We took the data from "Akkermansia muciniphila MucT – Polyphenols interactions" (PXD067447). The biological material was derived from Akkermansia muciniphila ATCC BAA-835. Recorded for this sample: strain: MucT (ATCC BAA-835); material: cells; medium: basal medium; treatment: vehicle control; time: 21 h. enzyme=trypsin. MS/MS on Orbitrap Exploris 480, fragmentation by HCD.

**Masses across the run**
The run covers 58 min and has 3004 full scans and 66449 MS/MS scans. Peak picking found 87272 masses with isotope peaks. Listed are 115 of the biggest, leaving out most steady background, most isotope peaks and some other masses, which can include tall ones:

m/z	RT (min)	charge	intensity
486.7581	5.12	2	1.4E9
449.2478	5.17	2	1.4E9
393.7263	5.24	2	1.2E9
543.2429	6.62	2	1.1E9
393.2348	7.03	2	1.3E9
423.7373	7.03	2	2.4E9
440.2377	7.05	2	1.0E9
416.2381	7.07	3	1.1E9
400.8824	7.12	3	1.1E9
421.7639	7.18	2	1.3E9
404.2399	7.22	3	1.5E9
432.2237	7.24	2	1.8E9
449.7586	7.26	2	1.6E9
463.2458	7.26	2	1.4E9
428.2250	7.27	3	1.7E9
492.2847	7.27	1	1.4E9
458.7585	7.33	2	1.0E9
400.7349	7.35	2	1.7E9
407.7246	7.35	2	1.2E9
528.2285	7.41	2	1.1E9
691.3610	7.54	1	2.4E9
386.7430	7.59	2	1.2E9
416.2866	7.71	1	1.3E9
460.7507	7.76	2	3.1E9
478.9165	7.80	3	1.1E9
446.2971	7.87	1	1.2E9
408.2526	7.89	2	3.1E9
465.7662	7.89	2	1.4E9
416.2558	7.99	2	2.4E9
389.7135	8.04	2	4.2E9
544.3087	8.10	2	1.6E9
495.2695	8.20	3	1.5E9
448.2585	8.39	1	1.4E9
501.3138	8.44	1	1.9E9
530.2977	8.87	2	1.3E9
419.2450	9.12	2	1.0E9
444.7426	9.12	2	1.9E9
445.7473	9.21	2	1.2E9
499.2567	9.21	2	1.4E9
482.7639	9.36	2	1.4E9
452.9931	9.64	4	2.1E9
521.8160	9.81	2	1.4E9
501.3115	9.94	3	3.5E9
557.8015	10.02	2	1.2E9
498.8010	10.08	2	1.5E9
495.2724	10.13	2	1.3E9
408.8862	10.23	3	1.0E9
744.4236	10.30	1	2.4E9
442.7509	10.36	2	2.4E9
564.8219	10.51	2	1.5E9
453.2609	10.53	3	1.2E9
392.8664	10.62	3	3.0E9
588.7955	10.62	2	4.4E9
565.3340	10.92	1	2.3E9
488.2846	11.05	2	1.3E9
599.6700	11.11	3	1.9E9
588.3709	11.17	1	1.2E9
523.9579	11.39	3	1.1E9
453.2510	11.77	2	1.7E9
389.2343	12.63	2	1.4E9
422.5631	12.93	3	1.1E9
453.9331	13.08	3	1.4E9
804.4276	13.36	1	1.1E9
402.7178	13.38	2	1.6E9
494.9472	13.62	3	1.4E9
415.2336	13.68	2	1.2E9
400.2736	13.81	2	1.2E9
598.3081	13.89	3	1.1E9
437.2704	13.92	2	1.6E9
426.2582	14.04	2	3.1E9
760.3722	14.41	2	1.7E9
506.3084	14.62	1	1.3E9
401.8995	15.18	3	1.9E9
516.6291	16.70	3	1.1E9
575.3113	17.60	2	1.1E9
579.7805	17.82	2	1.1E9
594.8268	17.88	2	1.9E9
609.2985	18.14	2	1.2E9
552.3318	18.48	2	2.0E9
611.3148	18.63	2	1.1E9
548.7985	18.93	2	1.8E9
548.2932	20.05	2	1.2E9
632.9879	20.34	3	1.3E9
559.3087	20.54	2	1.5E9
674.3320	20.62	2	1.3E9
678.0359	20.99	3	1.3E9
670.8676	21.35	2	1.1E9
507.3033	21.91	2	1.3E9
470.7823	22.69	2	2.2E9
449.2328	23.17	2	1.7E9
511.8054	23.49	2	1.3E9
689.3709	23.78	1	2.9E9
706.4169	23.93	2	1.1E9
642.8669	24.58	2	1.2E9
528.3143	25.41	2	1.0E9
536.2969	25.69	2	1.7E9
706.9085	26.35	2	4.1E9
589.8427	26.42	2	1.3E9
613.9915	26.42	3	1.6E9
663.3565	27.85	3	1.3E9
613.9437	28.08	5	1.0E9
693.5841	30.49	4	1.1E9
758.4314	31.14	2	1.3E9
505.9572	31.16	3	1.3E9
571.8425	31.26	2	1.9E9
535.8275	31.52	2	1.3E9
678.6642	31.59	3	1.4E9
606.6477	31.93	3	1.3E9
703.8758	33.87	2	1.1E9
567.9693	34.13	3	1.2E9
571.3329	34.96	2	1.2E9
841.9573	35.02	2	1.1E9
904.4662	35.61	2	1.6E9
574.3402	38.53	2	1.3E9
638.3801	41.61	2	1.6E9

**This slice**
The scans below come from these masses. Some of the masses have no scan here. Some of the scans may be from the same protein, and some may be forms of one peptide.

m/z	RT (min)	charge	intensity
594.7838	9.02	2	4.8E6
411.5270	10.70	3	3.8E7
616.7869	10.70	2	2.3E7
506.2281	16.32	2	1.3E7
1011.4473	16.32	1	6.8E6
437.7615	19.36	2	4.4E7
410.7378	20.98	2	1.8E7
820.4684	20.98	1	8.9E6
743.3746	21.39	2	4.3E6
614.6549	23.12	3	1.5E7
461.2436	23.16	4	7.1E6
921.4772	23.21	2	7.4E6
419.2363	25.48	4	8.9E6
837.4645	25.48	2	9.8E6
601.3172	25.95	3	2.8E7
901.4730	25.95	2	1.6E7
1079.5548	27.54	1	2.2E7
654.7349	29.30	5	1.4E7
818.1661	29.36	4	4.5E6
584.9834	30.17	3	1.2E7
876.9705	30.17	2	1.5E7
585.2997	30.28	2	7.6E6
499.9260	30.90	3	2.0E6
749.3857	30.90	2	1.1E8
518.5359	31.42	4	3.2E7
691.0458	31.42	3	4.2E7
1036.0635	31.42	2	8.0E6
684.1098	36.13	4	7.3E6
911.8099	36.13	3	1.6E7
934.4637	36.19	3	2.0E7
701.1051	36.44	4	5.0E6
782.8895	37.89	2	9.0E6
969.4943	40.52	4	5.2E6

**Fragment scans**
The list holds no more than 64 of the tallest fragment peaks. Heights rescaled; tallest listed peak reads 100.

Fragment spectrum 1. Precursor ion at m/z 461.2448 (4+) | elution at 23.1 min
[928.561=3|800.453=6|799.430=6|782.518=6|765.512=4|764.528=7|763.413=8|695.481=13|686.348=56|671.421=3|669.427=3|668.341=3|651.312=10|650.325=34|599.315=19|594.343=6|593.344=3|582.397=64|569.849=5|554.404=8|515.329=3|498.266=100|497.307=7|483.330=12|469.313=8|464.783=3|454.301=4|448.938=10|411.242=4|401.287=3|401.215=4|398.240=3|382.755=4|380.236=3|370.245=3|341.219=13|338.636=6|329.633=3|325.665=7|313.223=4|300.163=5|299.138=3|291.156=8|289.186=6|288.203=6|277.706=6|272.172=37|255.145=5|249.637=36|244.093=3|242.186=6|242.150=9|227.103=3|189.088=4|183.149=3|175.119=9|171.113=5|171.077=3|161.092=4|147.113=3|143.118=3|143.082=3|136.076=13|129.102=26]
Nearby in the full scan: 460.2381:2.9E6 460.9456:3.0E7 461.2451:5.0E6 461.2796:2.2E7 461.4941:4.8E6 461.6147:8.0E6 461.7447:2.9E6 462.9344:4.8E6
Fragment assignments:
175.119,y1
288.203,y2
401.287,y3
515.329,y4
671.421,y6
928.561,y8
464.783,y8(2+)
569.849,y10(2+)
380.236,y10(3+)
136.076,immonium Y
Interpretation: DGGHSSYPLKEGVNIIR - 0.90
Protein: Putative lipoprotein (Amuc_2001, B2UP41)
Likely interfering peptide: LKGLAVISTPEPR (3+, m/z 460.95): b2 242.186, y2 272.172, y3 401.215, b5 483.330, y4 498.266, b6 582.397, y5 599.315, y6 686.348, b7 695.481, y7 799.430

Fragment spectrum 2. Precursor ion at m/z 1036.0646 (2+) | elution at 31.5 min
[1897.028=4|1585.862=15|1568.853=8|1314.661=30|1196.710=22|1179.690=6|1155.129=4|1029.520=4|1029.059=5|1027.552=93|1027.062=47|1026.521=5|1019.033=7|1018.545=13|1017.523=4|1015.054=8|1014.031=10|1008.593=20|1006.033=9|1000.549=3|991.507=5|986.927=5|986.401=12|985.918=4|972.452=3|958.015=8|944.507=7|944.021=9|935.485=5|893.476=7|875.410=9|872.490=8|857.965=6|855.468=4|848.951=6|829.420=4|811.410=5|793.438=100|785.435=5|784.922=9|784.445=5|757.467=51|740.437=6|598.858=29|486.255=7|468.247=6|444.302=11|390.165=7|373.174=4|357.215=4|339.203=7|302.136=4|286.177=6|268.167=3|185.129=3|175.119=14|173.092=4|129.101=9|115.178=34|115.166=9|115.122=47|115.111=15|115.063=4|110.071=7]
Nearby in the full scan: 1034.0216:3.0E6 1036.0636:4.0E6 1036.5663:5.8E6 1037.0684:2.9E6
Fragment assignments:
175.119,y1
444.302,y3
757.467,y6
872.490,y7
1196.710,y10
598.858,y10(2+)
1585.862,y13
793.438,y13(2+)
857.965,y14(2+)
893.476,y15(2+)
1000.549,y17(2+)
185.129,b2
286.177,b3
357.215,b4
486.255,b5
875.410,b8
972.452,b9
1314.661,b12
1897.028,b17
740.437,y6-NH3
855.468,y7-NH3
1179.690,y10-NH3
1568.853,y13-NH3
784.445,y13-H2O(2+)
784.922,y13-NH3(2+)
848.951,y14-H2O(2+)
935.485,y16-NH3(2+)
268.167,b3-H2O
339.203,b4-H2O
468.247,b5-H2O
1027.062,precursor-H2O(2+)
1027.552,precursor-NH3(2+)
173.092,int TA
302.136,int TAE
390.165,int EPY
Interpretation: ALTAEPYEPVKDLAERLR - 0.99
Protein: Putative lipoprotein (Amuc_2001, B2UP41)

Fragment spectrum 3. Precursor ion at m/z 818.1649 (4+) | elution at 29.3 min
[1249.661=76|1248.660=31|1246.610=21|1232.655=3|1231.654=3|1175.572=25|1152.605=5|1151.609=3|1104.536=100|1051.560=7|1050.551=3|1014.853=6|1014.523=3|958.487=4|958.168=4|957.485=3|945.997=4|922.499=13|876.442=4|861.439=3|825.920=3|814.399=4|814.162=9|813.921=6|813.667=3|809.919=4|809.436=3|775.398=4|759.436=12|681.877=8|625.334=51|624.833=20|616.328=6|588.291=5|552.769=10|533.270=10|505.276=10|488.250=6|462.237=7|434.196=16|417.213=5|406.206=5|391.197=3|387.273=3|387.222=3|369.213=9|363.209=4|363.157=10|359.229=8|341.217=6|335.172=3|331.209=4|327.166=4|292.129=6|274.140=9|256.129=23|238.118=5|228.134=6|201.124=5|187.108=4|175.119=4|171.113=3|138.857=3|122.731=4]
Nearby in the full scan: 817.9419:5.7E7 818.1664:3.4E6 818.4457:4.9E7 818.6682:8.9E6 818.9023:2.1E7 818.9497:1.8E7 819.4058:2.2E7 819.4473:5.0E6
Fragment assignments:
945.997,y17(2+)
957.485,y26(3+)
1014.523,y28(3+)
775.398,b15(2+)
814.399,b23(3+)
1104.536,b11-H2O
1175.572,b12-H2O
588.291,b12-H2O(2+)
201.124,a2
813.667,precursor-H2O(4+)
813.921,precursor-NH3(4+)
1014.853,y28(3+) isotope
Interpretation: EVGNPDRIPGSAWGIAHEFGHVNQVRPAMK - 0.60
Protein: Putative lipoprotein (Amuc_2001, B2UP41), if the peptide is right
Likely interfering peptide: VSSLPTQYGESVVLR (2+, m/z 817.95): y1 175.119, b2 187.108, b3 274.140, y3 387.273, y7 759.436, y8 922.499, y10 1151.609, y11 1248.660

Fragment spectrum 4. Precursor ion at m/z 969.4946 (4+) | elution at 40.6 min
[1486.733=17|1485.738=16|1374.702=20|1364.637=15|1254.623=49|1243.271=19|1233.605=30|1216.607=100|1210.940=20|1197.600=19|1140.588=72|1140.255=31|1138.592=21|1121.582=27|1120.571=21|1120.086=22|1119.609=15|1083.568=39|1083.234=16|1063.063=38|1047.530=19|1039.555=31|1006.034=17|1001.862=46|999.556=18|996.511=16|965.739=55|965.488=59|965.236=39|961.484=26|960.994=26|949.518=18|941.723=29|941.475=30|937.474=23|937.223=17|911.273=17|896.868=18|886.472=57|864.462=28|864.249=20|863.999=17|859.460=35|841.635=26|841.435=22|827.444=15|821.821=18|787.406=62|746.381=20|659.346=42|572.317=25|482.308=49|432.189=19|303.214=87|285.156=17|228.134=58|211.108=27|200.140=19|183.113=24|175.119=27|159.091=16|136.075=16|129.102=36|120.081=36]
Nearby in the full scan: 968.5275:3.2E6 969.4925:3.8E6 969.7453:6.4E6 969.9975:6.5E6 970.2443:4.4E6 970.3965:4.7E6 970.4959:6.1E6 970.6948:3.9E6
Fragment assignments:
175.119,y1
303.214,y2
572.317,y5
659.346,y6
787.406,y7
886.472,y8
999.556,y9
1485.738,y13
1006.034,y18(2+)
1063.063,y19(2+)
1119.609,y20(2+)
1001.862,y27(3+)
1039.555,y28(3+)
1083.234,y29(3+)
1140.255,y31(3+)
1197.600,y33(3+)
1216.607,y34(3+)
1254.623,y35(3+)
228.134,b2
285.156,b3
211.108,b2-NH3
1486.733,b28-NH3(2+)
200.140,a2
965.236,precursor-NH3(4+)
120.081,immonium F
136.075,immonium Y
159.091,immonium W
965.488,precursor-NH3(4+) isotope
965.739,precursor-NH3(4+) 2nd isotope
1083.568,y29(3+) isotope
1140.588,y31(3+) isotope
Interpretation: INGGDGNMIGGRFNAYLNNGILKGENWLVQSGPDKR - 0.99
Protein: Putative lipoprotein (Amuc_2001, B2UP41)

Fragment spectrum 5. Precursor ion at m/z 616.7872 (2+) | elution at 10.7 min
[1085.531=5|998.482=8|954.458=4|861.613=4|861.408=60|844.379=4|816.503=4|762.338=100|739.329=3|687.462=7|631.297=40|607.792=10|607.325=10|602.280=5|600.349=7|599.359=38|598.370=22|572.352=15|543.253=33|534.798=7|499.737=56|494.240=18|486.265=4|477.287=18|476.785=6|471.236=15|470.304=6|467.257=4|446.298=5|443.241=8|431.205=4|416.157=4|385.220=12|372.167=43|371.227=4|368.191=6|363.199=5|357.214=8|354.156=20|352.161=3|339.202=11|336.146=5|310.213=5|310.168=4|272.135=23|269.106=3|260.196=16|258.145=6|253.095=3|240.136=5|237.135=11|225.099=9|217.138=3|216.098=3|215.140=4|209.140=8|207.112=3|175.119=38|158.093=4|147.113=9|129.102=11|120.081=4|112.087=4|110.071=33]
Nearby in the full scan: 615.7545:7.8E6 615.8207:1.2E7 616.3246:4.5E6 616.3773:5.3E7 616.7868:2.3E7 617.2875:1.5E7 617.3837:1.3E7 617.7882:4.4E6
Fragment assignments:
175.119,y1
363.199,y3
494.240,y4
631.297,y5
762.338,y6
861.408,y7
431.205,y7(2+)
499.737,y8(2+)
543.253,y9(2+)
372.167,b3
471.236,b4
602.280,b5
739.329,b6
158.093,y1-NH3
844.379,y7-NH3
354.156,b3-H2O
207.112,a2
443.241,a4
209.140,int HV-CO
225.099,int SH
237.135,int HV
269.106,int MH
110.071,immonium H
112.087,immonium R-NH3
120.081,immonium F
Interpretation: FSHVMHMTSR - 0.99
Protein: Anthranilate synthase (Amuc_1531, B2ULG5)

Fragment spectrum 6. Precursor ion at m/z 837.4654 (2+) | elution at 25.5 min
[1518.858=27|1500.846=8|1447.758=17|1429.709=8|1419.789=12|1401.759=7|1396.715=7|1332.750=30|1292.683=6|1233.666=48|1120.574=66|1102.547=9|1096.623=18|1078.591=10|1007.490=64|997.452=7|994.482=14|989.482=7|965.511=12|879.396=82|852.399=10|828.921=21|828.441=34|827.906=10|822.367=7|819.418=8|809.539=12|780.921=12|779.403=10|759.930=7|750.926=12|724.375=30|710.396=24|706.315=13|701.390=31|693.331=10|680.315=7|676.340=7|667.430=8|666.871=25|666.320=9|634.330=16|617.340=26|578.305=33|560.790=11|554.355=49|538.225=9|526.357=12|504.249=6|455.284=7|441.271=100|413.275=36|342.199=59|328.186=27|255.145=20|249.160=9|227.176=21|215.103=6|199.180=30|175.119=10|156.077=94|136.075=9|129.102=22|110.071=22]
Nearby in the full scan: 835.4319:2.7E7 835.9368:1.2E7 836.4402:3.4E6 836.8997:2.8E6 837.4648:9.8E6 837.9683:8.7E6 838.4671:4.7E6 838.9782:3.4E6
Fragment assignments:
156.077,y1
255.145,y2
578.305,y5
693.331,y6
822.367,y7
879.396,y8
1007.490,y9
504.249,y9(2+)
1120.574,y10
560.790,y10(2+)
1447.758,y13
724.375,y13(2+)
780.921,y14(2+)
227.176,b2
342.199,b3
441.271,b4
554.355,b5
1096.623,b10
617.340,b11(2+)
1332.750,b12
1419.789,b13
710.396,b13(2+)
1518.858,b14
759.930,b14(2+)
989.482,y9-H2O
701.390,b13-H2O(2+)
1500.846,b14-H2O
750.926,b14-H2O(2+)
199.180,a2
413.275,a4
526.357,a5
215.103,int DV
328.186,int IDV
110.071,immonium H
Interpretation: IIDVILKGEDHVSVH - 0.99
Protein: Anthranilate synthase (Amuc_1531, B2ULG5)

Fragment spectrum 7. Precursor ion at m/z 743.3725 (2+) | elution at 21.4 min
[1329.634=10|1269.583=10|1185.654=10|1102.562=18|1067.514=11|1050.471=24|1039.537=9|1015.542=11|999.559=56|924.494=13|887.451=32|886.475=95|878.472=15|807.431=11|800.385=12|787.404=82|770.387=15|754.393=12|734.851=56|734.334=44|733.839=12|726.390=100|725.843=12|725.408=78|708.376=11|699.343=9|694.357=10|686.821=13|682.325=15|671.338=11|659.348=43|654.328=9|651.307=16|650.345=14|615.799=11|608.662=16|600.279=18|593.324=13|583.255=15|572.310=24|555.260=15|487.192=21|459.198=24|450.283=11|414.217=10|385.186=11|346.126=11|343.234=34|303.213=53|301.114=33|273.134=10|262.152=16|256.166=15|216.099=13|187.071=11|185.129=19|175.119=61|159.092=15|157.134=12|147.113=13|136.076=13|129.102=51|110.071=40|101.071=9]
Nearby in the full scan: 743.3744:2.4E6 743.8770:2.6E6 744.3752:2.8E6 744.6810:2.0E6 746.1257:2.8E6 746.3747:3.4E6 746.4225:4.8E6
Relative to scan 4, this peptide measures about 2389.22 Da lighter. The peaks in common include scan 4's y1, y2, y5, y6, y7, y8 and y9.
Fragment assignments:
175.119,y1
303.213,y2
572.310,y5
659.348,y6
787.404,y7
886.475,y8
999.559,y9
593.324,y10(2+)
650.345,y11(2+)
187.071,b2
301.114,b3
487.192,b4
600.279,b5
699.343,b6
770.387,y7-NH3
583.255,b5-NH3
682.325,b6-NH3
459.198,a4
216.099,int QS
414.217,int NWL
101.071,immonium Q
159.092,immonium W
Interpretation: GENWLVQSGPDKR - 0.90
Protein: Putative lipoprotein (Amuc_2001, B2UP41)

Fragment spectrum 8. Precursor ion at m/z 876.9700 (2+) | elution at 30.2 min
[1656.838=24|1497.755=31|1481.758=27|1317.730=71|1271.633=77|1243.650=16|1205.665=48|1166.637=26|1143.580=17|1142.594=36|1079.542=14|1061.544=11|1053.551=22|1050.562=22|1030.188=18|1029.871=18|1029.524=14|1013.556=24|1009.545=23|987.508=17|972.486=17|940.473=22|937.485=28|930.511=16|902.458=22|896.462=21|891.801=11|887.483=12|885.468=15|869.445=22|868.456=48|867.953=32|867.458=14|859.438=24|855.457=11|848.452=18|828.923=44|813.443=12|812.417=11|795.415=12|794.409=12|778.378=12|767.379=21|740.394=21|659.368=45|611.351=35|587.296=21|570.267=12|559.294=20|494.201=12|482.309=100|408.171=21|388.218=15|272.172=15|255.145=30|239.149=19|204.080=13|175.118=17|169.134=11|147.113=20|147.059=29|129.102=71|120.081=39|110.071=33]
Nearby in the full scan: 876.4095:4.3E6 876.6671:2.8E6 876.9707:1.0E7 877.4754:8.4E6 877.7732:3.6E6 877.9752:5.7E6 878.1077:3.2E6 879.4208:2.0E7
Fragment assignments:
175.118,y1
272.172,y2
482.309,y4
611.351,y5
740.394,y6
869.445,y7
940.473,y8
1053.551,y9
1166.637,y10
1497.755,y13
587.296,b5
1013.556,b9
1142.594,b10
1271.633,b11
1481.758,b13
255.145,y2-NH3
239.149,b2-NH3
570.267,b5-NH3
867.953,precursor-H2O(2+)
868.456,precursor-NH3(2+)
Interpretation: VRAMEILAEEEPLPR - 0.99
Protein: Anthranilate synthase (Amuc_1531, B2ULG5)

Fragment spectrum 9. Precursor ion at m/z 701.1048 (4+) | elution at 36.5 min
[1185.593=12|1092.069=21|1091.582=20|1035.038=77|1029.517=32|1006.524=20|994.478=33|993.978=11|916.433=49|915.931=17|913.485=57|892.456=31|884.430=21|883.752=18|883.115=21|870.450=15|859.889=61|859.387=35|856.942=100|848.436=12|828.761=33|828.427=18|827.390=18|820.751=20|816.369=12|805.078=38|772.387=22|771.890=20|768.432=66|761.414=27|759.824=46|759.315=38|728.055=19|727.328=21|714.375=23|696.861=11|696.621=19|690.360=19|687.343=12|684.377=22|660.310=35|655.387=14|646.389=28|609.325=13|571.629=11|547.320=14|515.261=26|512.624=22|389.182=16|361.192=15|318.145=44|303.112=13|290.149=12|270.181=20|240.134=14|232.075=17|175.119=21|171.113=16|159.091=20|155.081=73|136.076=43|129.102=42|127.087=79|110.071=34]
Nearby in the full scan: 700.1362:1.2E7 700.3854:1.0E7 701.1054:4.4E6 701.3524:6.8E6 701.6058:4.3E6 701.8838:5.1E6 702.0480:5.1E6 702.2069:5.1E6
Fragment assignments:
175.119,y1
646.389,y6
761.414,y7
892.456,y8
1029.517,y9
515.261,y9(2+)
714.375,y13(2+)
771.890,y14(2+)
828.427,y15(2+)
856.942,y16(2+)
571.629,y16(3+)
913.485,y17(2+)
609.325,y17(3+)
1006.524,y18(2+)
1035.038,y19(2+)
690.360,y19(3+)
1091.582,y20(2+)
728.055,y20(3+)
805.078,y22(3+)
828.761,y23(3+)
883.115,y24(3+)
155.081,b2
318.145,b3
389.182,b4
848.436,y16-NH3(2+)
127.087,a2
290.149,a3
171.113,int IG
232.075,int GC(pam)
303.112,int AGC(pam)
110.071,immonium H
136.076,immonium Y
159.091,immonium W
772.387,y14(2+) isotope
Interpretation: GPYAGC(pam)IGWLGLDKNGVHMDSGITIR - 0.70
Protein: Anthranilate synthase (Amuc_1531, B2ULG5), if the peptide is right

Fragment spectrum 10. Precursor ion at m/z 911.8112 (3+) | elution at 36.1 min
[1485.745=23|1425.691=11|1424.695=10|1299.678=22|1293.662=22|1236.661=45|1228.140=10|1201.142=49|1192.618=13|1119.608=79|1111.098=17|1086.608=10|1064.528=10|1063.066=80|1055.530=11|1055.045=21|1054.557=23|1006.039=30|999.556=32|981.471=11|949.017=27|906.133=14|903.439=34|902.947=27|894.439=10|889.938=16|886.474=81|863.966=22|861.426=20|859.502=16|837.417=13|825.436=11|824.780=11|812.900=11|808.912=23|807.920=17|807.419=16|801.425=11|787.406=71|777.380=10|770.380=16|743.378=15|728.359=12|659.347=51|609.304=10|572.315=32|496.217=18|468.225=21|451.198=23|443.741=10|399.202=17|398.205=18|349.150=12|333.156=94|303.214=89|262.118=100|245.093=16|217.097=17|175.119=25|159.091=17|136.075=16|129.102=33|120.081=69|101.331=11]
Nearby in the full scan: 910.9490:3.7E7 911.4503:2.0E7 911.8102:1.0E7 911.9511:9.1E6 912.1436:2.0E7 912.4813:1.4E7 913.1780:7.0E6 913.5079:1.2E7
Compared with scan 4, this peptide measures about 1141.54 Da lighter. Shared peaks include scan 4's y6, y7, y8, y9, y13, y18(2+), y19(2+) and y20(2+).
Fragment assignments:
175.119,y1
303.214,y2
572.315,y5
659.347,y6
787.406,y7
886.474,y8
443.741,y8(2+)
999.556,y9
1299.678,y11
1485.745,y13
743.378,y13(2+)
807.419,y14(2+)
863.966,y15(2+)
949.017,y17(2+)
1006.039,y18(2+)
1063.066,y19(2+)
1119.608,y20(2+)
1201.142,y21(2+)
1236.661,y22(2+)
262.118,b2
333.156,b3
496.217,b4
609.304,b5
770.380,y7-NH3
1054.557,y19-NH3(2+)
1111.098,y20-NH3(2+)
1192.618,y21-NH3(2+)
1228.140,y22-NH3(2+)
245.093,b2-NH3
468.225,a4
906.133,precursor-NH3(3+)
349.150,int NAY
398.205,int GPDK
399.202,int LNNG
120.081,immonium F
136.075,immonium Y
159.091,immonium W
807.920,y14(2+) isotope
Interpretation: FNAYLNNGILKGENWLVQSGPDKR - 0.99
Protein: Putative lipoprotein (Amuc_2001, B2UP41)

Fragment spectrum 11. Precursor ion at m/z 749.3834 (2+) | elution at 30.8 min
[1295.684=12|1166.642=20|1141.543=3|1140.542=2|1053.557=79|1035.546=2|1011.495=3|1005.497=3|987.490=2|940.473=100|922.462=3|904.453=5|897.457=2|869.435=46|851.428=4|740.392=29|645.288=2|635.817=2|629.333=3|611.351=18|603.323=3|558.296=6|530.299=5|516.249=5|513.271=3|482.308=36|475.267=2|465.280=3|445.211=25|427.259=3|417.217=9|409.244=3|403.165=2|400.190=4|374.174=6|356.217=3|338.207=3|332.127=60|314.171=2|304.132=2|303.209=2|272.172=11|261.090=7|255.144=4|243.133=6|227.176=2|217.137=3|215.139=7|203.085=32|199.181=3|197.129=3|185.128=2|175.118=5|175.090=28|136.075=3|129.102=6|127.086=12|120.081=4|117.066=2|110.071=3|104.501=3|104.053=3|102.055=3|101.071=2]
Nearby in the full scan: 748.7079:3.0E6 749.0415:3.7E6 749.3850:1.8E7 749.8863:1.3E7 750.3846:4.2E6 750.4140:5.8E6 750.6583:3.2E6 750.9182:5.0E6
Relative to scan 8, the neutral mass is about 255.17 Da lighter. The peaks in common include scan 8's y2, y4, y5, y6, y7, y8, y9 and y10. Shifted by that mass: that scan's b5 to 332.127 (b3 here).
Fragment assignments:
175.118,y1
272.172,y2
482.308,y4
611.351,y5
740.392,y6
869.435,y7
940.473,y8
1053.557,y9
1166.642,y10
1295.684,y11
203.085,b2
332.127,b3
445.211,b4
558.296,b5
629.333,b6
255.144,y2-NH3
465.280,y4-NH3
851.428,y7-H2O
922.462,y8-H2O
1035.546,y9-H2O
175.090,a2
304.132,a3
417.217,a4
530.299,a5
185.128,int LA
199.181,int IL-CO
215.139,int EI-CO
227.176,int IL
243.133,int EI
261.090,int ME
314.171,int LAE
338.207,int EIL-H2O
356.217,int EIL
374.174,int MEI
102.055,immonium E
104.053,immonium M
Interpretation: AMEILAEEEPLPR - 0.99
Protein: Anthranilate synthase (Amuc_1531, B2ULG5)

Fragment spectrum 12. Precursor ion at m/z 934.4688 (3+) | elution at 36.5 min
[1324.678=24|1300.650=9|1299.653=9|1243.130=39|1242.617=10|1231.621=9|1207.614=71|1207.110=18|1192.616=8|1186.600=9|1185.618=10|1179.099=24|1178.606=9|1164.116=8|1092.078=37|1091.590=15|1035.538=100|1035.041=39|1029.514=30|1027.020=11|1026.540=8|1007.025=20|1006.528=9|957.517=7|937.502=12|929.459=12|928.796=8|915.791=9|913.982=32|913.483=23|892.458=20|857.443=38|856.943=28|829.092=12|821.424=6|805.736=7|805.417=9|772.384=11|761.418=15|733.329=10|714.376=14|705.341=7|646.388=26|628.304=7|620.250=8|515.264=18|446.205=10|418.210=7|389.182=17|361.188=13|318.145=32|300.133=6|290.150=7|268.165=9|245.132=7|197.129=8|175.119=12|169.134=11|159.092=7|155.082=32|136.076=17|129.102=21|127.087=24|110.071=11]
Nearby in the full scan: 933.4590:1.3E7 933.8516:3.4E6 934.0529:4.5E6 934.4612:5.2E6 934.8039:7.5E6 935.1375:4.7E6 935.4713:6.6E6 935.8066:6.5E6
Fragment assignments:
175.119,y1
646.388,y6
761.418,y7
892.458,y8
1029.514,y9
515.264,y9(2+)
1185.618,y11
1299.653,y12
714.376,y13(2+)
856.943,y16(2+)
913.483,y17(2+)
1006.528,y18(2+)
1035.041,y19(2+)
1091.590,y20(2+)
1178.606,y21(2+)
1207.110,y22(2+)
1242.617,y23(2+)
155.082,b2
318.145,b3
389.182,b4
446.205,b5
620.250,b6
733.329,b7
300.133,b3-H2O
127.087,a2
290.150,a3
361.188,a4
418.210,a5
705.341,a7
928.796,precursor-NH3(3+)
110.071,immonium H
136.076,immonium Y
159.092,immonium W
857.443,y16(2+) isotope
913.982,y17(2+) isotope
1007.025,y18(2+) isotope
1179.099,y21(2+) isotope
1300.650,y12 isotope
Interpretation: GPYAGC(pam)IGWLGLDKNGVHMDSGITIR - 0.90
Protein: Anthranilate synthase (Amuc_1531, B2ULG5)

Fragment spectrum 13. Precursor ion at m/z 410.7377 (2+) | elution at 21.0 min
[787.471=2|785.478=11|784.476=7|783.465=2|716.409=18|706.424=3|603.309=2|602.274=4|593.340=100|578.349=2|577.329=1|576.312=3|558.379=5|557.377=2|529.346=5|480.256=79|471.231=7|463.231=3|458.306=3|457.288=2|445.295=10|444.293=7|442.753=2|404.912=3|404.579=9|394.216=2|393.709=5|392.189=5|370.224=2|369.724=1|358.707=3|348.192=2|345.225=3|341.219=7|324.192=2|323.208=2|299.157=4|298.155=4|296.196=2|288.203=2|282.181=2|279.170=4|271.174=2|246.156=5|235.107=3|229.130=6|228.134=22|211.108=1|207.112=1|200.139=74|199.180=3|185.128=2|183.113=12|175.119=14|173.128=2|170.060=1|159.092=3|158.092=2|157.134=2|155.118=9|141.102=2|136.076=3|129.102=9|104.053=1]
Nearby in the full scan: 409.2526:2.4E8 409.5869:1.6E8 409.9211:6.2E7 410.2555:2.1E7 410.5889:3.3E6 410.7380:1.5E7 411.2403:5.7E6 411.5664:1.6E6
Fragment assignments:
175.119,y1
246.156,y2
480.256,y4
593.340,y5
706.424,y6
228.134,b2
341.219,b3
158.092,y1-NH3
229.130,y2-NH3
392.189,y3-NH3
463.231,y4-NH3
576.312,y5-NH3
211.108,b2-NH3
323.208,b3-H2O
324.192,b3-NH3
200.139,a2
157.134,int IA-CO
185.128,int IA
207.112,int AY-CO
235.107,int AY
348.192,int IAY
136.076,immonium Y
Interpretation: NLIAYAR - 0.99
Protein: Putative lipoprotein (Amuc_2001, B2UP41)

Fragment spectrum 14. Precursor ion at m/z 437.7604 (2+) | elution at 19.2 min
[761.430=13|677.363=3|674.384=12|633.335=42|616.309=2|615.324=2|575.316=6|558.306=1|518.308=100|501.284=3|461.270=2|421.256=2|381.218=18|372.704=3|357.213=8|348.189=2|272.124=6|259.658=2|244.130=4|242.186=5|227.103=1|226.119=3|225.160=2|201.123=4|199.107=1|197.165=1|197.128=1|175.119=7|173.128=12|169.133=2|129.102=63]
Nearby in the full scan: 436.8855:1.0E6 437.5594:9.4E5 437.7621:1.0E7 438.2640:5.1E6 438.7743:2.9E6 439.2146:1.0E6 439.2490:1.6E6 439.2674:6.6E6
Fragment assignments:
175.119,y1
421.256,y3
518.308,y4
259.658,y4(2+)
633.335,y5
761.430,y6
381.218,y6(2+)
242.186,b2
357.213,b3
501.284,y4-NH3
615.324,y5-H2O
616.309,y5-NH3
372.704,y6-NH3(2+)
225.160,b2-NH3
244.130,int KD
Interpretation: IKDPFVR - 0.99
Protein: Putative lipoprotein (Amuc_2001, B2UP41)

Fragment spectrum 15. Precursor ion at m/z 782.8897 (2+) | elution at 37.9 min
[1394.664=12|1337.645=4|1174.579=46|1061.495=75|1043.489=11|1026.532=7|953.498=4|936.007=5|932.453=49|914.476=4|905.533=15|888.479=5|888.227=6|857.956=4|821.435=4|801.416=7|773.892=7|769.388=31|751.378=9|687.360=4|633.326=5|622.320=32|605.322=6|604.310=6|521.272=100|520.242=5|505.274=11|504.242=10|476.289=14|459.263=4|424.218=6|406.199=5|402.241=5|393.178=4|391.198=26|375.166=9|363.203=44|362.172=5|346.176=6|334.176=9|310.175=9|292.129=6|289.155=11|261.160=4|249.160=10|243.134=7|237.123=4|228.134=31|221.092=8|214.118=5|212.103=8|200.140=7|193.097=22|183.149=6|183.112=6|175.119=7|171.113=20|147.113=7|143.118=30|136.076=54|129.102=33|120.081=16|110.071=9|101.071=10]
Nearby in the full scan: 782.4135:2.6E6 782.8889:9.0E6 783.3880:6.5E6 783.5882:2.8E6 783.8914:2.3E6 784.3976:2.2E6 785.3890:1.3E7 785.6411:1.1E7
Fragment assignments:
147.113,y1
310.175,y2
424.218,y3
521.272,y4
622.320,y5
769.388,y6
932.453,y7
1061.495,y8
1174.579,y9
1337.645,y10
1394.664,y11
171.113,b2
228.134,b3
391.198,b4
633.326,b6
129.102,y1-H2O
504.242,y4-NH3
604.310,y5-H2O
751.378,y6-H2O
1043.489,y8-H2O
143.118,a2
200.140,a3
363.203,a4
193.097,int GY-CO
212.103,int PN
221.092,int GY
243.134,int IE
334.176,int LGY
346.176,int FTP
375.166,int PNY
406.199,int YIE
120.081,immonium F
136.076,immonium Y
Interpretation: GLGYIEYFTPNYK - 0.99
Protein: Putative lipoprotein (Amuc_2001, B2UP41)

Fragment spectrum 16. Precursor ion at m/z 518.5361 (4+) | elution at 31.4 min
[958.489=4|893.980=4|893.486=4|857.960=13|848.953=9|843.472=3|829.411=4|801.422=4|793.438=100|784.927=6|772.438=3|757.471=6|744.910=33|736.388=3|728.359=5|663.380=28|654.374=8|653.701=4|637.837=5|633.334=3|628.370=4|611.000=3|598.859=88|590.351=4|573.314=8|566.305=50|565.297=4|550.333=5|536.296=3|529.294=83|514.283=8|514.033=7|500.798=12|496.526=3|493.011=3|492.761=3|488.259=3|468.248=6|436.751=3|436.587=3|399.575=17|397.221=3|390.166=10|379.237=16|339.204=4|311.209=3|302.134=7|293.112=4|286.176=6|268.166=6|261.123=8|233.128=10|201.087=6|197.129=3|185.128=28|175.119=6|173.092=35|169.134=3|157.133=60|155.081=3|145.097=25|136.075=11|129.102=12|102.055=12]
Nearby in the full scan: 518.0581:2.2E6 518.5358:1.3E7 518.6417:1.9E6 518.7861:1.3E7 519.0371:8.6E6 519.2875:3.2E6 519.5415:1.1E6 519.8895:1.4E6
The same neutral mass as scan 2, in a different charge state and at about the same time. Shared peaks include that scan's b2, b3, y1, y6, y10(2+), y13(2+), y14(2+) and y15(2+).
Fragment assignments:
175.119,y1
757.471,y6
379.237,y6(2+)
436.751,y7(2+)
500.798,y8(2+)
550.333,y9(2+)
598.859,y10(2+)
399.575,y10(3+)
663.380,y11(2+)
744.910,y12(2+)
793.438,y13(2+)
529.294,y13(3+)
857.960,y14(2+)
893.486,y15(2+)
185.128,b2
286.176,b3
590.351,y10-NH3(2+)
654.374,y11-H2O(2+)
784.927,y13-NH3(2+)
848.953,y14-H2O(2+)
268.166,b3-H2O
339.204,b4-H2O
468.248,b5-H2O
565.297,b6-H2O
728.359,b7-H2O
157.133,a2
514.033,precursor-H2O(4+)
514.283,precursor-NH3(4+)
145.097,int TA-CO
155.081,int TA-H2O
169.134,int PV-CO
173.092,int TA
197.129,int PV
201.087,int AE
233.128,int PY-CO
261.123,int PY
293.112,int YE
302.134,int TAE
390.166,int EPY
102.055,immonium E
136.075,immonium Y
893.980,y15(2+) isotope
Interpretation: ALTAEPYEPVKDLAERLR - 0.99
Protein: Putative lipoprotein (Amuc_2001, B2UP41)

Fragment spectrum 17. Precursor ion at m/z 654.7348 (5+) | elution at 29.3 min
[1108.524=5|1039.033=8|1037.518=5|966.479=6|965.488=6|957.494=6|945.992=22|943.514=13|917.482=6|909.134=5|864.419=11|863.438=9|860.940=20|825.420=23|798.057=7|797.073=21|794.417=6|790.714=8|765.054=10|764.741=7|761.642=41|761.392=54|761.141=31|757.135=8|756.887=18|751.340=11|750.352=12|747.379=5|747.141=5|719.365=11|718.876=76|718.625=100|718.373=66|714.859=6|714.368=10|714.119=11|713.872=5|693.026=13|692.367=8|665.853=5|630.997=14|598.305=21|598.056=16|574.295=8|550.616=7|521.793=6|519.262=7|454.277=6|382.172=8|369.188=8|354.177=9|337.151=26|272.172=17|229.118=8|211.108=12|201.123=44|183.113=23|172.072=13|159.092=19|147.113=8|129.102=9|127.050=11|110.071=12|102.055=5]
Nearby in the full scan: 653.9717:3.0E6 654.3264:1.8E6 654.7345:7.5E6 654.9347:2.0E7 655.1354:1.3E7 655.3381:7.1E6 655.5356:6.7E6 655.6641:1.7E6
Fragment assignments:
147.113,y1
943.514,y8
521.793,y9(2+)
692.367,y12(2+)
756.887,y13(2+)
825.420,y14(2+)
550.616,y14(3+)
860.940,y15(2+)
574.295,y15(3+)
917.482,y16(2+)
945.992,y17(2+)
630.997,y17(3+)
1039.033,y18(2+)
693.026,y18(3+)
797.073,y22(3+)
957.494,y26(3+)
229.118,b2
129.102,y1-H2O
211.108,b2-H2O
382.172,b4-H2O
750.352,b7-H2O
751.340,b7-NH3
863.438,b8-H2O
864.419,b8-NH3
102.055,a1
201.123,a2
369.188,int PDR
110.071,immonium H
159.092,immonium W
Interpretation: EVGNPDRIPGSAWGIAHEFGHVNQVRPAMK - 0.90
Protein: Putative lipoprotein (Amuc_2001, B2UP41)

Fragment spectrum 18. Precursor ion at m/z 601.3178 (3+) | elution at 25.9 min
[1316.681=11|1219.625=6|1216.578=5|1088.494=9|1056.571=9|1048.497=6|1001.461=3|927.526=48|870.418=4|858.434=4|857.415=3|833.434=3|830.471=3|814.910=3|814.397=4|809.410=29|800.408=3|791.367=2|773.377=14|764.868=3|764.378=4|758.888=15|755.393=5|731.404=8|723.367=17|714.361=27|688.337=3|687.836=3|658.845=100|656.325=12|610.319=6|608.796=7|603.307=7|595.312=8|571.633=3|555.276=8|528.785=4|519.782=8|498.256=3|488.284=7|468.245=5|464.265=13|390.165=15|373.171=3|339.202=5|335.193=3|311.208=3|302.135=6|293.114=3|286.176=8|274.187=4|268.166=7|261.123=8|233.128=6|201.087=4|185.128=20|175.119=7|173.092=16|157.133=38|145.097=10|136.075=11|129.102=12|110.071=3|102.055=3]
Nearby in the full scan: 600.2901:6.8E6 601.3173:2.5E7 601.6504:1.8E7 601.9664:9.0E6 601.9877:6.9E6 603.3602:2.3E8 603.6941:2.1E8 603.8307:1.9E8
Compared with scan 2, the neutral mass is about 269.18 Da lighter. Recurring here: that scan's b2, b3 and y1. Shifted by that mass, divided by the ion's charge: that scan's y6 to 488.284 (y4 here), y7 to 603.307 (y5 here), y10 to 927.526 (y8 here), y10(2+) to 464.265 (y8(2+) here), y13 to 1316.681 (y11 here).
Fragment assignments:
175.119,y1
488.284,y4
603.307,y5
731.404,y6
830.471,y7
927.526,y8
464.265,y8(2+)
1056.571,y9
528.785,y9(2+)
1219.625,y10
610.319,y10(2+)
1316.681,y11
658.845,y11(2+)
723.367,y12(2+)
758.888,y13(2+)
809.410,y14(2+)
185.128,b2
286.176,b3
519.782,y9-H2O(2+)
800.408,y14-H2O(2+)
268.166,b3-H2O
339.202,b4-H2O
468.245,b5-H2O
157.133,a2
595.312,precursor-H2O(3+)
145.097,int TA-CO
173.092,int TA
201.087,int AE
233.128,int PY-CO
261.123,int PY
293.114,int YE
302.135,int TAE
390.165,int EPY
102.055,immonium E
136.075,immonium Y
Interpretation: ALTAEPYEPVKDLAER - 0.99
Protein: Putative lipoprotein (Amuc_2001, B2UP41)
Likely interfering peptide: SGIDTIKSMDVTGYSTK (3+, m/z 601.63): y3 335.193, b4 373.171, y4 498.256, y5 555.276, y6 656.325, y7 755.393, y8 870.418, y9 1001.461, b10 1048.497, y10 1088.494

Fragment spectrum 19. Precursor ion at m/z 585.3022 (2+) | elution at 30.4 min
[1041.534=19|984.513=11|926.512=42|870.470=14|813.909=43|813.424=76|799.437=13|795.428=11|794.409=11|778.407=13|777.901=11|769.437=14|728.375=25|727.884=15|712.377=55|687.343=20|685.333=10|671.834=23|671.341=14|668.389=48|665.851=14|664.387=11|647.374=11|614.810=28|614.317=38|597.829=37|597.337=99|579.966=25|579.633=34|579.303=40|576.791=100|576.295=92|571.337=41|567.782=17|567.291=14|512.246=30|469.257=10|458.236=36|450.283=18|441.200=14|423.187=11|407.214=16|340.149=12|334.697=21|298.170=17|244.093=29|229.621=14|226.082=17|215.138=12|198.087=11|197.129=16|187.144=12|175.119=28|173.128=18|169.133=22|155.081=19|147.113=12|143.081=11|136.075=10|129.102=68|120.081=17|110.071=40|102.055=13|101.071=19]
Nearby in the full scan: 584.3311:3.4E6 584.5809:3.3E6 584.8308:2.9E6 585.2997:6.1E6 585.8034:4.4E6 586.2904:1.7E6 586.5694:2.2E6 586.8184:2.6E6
Fragment assignments:
147.113,y1
450.283,y3
712.377,y5
813.424,y6
407.214,y6(2+)
926.512,y7
1041.534,y8
244.093,b2
512.246,b8(2+)
129.102,y1-H2O
226.082,b2-H2O
340.149,b3-NH3
441.200,b4-NH3
101.071,a1
576.295,precursor-H2O(2+)
576.791,precursor-NH3(2+)
120.081,immonium F
Interpretation: QDLTDFFRK - 0.99
Protein: Putative lipoprotein (Amuc_2001, B2UP41)

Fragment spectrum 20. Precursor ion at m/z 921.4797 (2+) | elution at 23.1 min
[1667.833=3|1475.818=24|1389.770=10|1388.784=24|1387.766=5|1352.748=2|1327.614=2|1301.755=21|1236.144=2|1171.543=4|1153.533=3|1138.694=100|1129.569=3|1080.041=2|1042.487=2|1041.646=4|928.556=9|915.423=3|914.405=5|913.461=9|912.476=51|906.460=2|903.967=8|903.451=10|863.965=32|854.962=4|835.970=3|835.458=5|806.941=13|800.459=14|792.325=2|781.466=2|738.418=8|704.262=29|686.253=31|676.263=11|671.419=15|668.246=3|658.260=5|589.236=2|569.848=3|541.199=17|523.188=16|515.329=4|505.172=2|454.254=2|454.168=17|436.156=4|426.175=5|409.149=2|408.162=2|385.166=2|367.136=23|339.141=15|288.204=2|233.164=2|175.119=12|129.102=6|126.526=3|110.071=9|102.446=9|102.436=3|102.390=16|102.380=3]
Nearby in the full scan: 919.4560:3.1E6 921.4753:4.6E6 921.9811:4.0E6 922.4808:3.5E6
The same neutral mass as scan 1, at another charge and at about the same time. Recurring here: that scan's y1, y2, y4, y6, y8 and y10(2+).
Fragment assignments:
175.119,y1
288.204,y2
515.329,y4
671.419,y6
800.459,y7
928.556,y8
1041.646,y9
1138.694,y10
569.848,y10(2+)
1301.755,y11
1388.784,y12
1475.818,y13
738.418,y13(2+)
806.941,y14(2+)
835.458,y15(2+)
863.965,y16(2+)
367.136,b4
454.168,b5
541.199,b6
704.262,b7
914.405,b9
1042.487,b10
1171.543,b11
1327.614,b13
1667.833,b16
854.962,y16-H2O(2+)
436.156,b5-H2O
523.188,b6-H2O
686.253,b7-H2O
1153.533,b11-H2O
339.141,a4
426.175,a5
676.263,a7
912.476,precursor-H2O(2+)
110.071,immonium H
Interpretation: DGGHSSYPLKEGVNIIR - 0.99
Protein: Putative lipoprotein (Amuc_2001, B2UP41)

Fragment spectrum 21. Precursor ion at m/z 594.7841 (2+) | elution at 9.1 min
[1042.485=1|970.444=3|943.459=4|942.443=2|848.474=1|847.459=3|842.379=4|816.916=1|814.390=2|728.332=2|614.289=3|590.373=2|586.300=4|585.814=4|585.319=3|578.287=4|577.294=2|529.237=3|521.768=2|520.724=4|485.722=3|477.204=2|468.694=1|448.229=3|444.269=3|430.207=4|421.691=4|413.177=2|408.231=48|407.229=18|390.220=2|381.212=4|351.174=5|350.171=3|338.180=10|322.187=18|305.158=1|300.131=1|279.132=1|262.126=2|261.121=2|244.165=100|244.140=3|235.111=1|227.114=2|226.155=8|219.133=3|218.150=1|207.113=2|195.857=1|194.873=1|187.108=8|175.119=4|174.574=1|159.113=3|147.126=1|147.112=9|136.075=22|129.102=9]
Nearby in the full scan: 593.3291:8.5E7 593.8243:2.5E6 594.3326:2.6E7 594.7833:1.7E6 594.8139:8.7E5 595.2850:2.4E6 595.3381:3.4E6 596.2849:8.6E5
Fragment assignments:
219.133,y2
244.140,b2
614.289,b6
728.332,b7
842.379,b8
421.691,b8(2+)
970.444,b9
485.722,b9(2+)
529.237,b10(2+)
227.114,b2-NH3
413.177,b8-NH3(2+)
477.204,b9-NH3(2+)
520.724,b10-NH3(2+)
942.443,a9
Interpretation: SRPSGENNQSI - 0.90
Protein: von Willebrand factor type A (Amuc_1164, B2URA4)

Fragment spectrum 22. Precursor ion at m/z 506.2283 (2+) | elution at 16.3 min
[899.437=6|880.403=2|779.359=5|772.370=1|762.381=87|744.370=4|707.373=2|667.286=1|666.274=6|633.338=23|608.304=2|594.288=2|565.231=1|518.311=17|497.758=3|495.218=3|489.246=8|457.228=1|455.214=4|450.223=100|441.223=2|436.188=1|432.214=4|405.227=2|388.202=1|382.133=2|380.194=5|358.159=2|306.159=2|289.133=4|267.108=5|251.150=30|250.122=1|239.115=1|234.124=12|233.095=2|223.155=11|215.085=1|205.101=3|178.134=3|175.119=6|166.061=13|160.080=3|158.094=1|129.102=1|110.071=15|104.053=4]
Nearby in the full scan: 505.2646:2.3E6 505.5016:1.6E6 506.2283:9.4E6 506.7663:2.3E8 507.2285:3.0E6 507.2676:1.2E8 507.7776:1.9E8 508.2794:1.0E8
Fragment assignments:
250.122,y2
436.188,y4
565.231,y5
666.274,y6
779.359,y7
880.403,y8
233.095,b2
129.102,y1-H2O
215.085,b2-H2O
205.101,a2
104.053,immonium M
Interpretation: MTITEADCK - 0.90
Protein: Putative lipoprotein (Amuc_2001, B2UP41)
Likely interfering peptide: LHEDLVMR (2+, m/z 506.77): y1 175.119, b2 251.150, y2 306.159, b3 380.194, y3 405.227, b4 495.218, y4 518.311, b5 608.304, y5 633.338, b6 707.373, y6 762.381, y7 899.437

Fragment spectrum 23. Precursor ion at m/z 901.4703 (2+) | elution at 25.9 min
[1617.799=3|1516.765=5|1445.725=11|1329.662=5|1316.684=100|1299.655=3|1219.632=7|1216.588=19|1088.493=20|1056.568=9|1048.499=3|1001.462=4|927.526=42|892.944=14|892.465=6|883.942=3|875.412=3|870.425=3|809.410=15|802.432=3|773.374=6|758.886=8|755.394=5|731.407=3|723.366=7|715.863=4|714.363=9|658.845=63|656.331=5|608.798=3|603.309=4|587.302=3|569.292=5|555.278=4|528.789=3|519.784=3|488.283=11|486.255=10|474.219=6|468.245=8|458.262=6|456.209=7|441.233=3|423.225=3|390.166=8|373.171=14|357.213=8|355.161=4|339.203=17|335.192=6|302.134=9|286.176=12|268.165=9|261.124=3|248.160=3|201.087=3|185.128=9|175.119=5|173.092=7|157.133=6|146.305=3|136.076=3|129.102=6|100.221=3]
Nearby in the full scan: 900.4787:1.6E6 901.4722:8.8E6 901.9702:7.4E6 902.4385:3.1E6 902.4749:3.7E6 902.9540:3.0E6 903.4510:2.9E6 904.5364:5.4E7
Same neutral mass as scan 18, in a different charge state and at about the same time. Recurring here: that scan's y9, y9(2+), y10, y11, y11(2+), y12(2+), y13(2+) and y14(2+).
Fragment assignments:
175.119,y1
488.283,y4
603.309,y5
731.407,y6
927.526,y8
1056.568,y9
528.789,y9(2+)
1219.632,y10
1316.684,y11
658.845,y11(2+)
1445.725,y12
723.366,y12(2+)
1516.765,y13
758.886,y13(2+)
1617.799,y14
809.410,y14(2+)
185.128,b2
286.176,b3
357.213,b4
486.255,b5
875.412,b8
519.784,y9-H2O(2+)
1299.655,y11-NH3
268.165,b3-H2O
339.203,b4-H2O
468.245,b5-H2O
157.133,a2
458.262,a5
892.465,precursor-H2O(2+)
173.092,int TA
201.087,int AE
261.124,int PY
302.134,int TAE
390.166,int EPY
136.076,immonium Y
Interpretation: ALTAEPYEPVKDLAER - 0.99
Protein: Putative lipoprotein (Amuc_2001, B2UP41)
Likely interfering peptide: SGIDTIKSMDVTGYSTK (2+, m/z 901.95): y2 248.160, y3 335.192, b4 373.171, b5 474.219, y5 555.278, b6 587.302, y7 755.394, b8 802.432, y8 870.425, y9 1001.462, b10 1048.499, y10 1088.493, y11 1216.588

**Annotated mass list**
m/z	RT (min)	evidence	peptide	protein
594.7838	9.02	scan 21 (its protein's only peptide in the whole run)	SRPSGENNQSI	von Willebrand factor type A (B2URA4) (rests on one peptide)
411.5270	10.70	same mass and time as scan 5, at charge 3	FSHVMHMTSR	Anthranilate synthase (B2ULG5)
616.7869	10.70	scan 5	FSHVMHMTSR	Anthranilate synthase (B2ULG5)
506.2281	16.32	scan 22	MTITEADCK	Putative lipoprotein (B2UP41)
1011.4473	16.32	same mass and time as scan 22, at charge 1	MTITEADCK	Putative lipoprotein (B2UP41)
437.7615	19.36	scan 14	IKDPFVR	Putative lipoprotein (B2UP41)
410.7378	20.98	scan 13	NLIAYAR	Putative lipoprotein (B2UP41)
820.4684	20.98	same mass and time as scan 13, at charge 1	NLIAYAR	Putative lipoprotein (B2UP41)
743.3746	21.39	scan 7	GENWLVQSGPDKR	Putative lipoprotein (B2UP41)
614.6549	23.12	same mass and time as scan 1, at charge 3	DGGHSSYPLKEGVNIIR	Putative lipoprotein (B2UP41)
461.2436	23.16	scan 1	DGGHSSYPLKEGVNIIR	Putative lipoprotein (B2UP41)
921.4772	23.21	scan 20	DGGHSSYPLKEGVNIIR	Putative lipoprotein (B2UP41)
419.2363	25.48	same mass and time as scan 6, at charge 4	IIDVILKGEDHVSVH	Anthranilate synthase (B2ULG5)
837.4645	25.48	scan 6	IIDVILKGEDHVSVH	Anthranilate synthase (B2ULG5)
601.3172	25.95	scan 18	ALTAEPYEPVKDLAER	Putative lipoprotein (B2UP41)
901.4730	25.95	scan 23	ALTAEPYEPVKDLAER	Putative lipoprotein (B2UP41)
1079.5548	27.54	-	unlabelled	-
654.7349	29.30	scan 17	EVGNPDRIPGSAWGIAHEFGHVNQVRPAMK	Putative lipoprotein (B2UP41)
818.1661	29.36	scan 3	EVGNPDRIPGSAWGIAHEFGHVNQVRPAMK (uncertain)	Putative lipoprotein (B2UP41), if the peptide is right
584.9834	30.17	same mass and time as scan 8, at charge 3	VRAMEILAEEEPLPR	Anthranilate synthase (B2ULG5)
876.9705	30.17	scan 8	VRAMEILAEEEPLPR	Anthranilate synthase (B2ULG5)
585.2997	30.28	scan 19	QDLTDFFRK	Putative lipoprotein (B2UP41)
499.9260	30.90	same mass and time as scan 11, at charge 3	AMEILAEEEPLPR	Anthranilate synthase (B2ULG5)
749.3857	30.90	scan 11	AMEILAEEEPLPR	Anthranilate synthase (B2ULG5)
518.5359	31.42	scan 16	ALTAEPYEPVKDLAERLR	Putative lipoprotein (B2UP41)
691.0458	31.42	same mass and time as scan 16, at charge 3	ALTAEPYEPVKDLAERLR	Putative lipoprotein (B2UP41)
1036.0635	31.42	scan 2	ALTAEPYEPVKDLAERLR	Putative lipoprotein (B2UP41)
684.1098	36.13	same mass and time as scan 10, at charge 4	FNAYLNNGILKGENWLVQSGPDKR	Putative lipoprotein (B2UP41)
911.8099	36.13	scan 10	FNAYLNNGILKGENWLVQSGPDKR	Putative lipoprotein (B2UP41)
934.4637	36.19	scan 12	GPYAGC(pam)IGWLGLDKNGVHMDSGITIR	Anthranilate synthase (B2ULG5)
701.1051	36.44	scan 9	GPYAGC(pam)IGWLGLDKNGVHMDSGITIR (uncertain)	Anthranilate synthase (B2ULG5), if the peptide is right
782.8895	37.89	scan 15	GLGYIEYFTPNYK	Putative lipoprotein (B2UP41)
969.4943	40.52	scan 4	INGGDGNMIGGRFNAYLNNGILKGENWLVQSGPDKR	Putative lipoprotein (B2UP41)

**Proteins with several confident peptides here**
- Scans 1, 2, 4, 7, 10, 13, 14, 15, 16, 17, 18, 19, 20, 22 and 23: 12 peptides of Putative lipoprotein (Amuc_2001, B2UP41). These scans cover residues 124-130, 147-164, 207-223, 228-240, 361-390, 422-457, 528-536 and 555-570 of its 679 residues. Scan 3 may belong here too.
- Scans 5, 6, 8, 11 and 12: 5 peptides of Anthranilate synthase (Amuc_1531, B2ULG5). These scans cover residues 334-343, 373-413 and 449-463 of its 463 residues. Scan 9 may belong here too.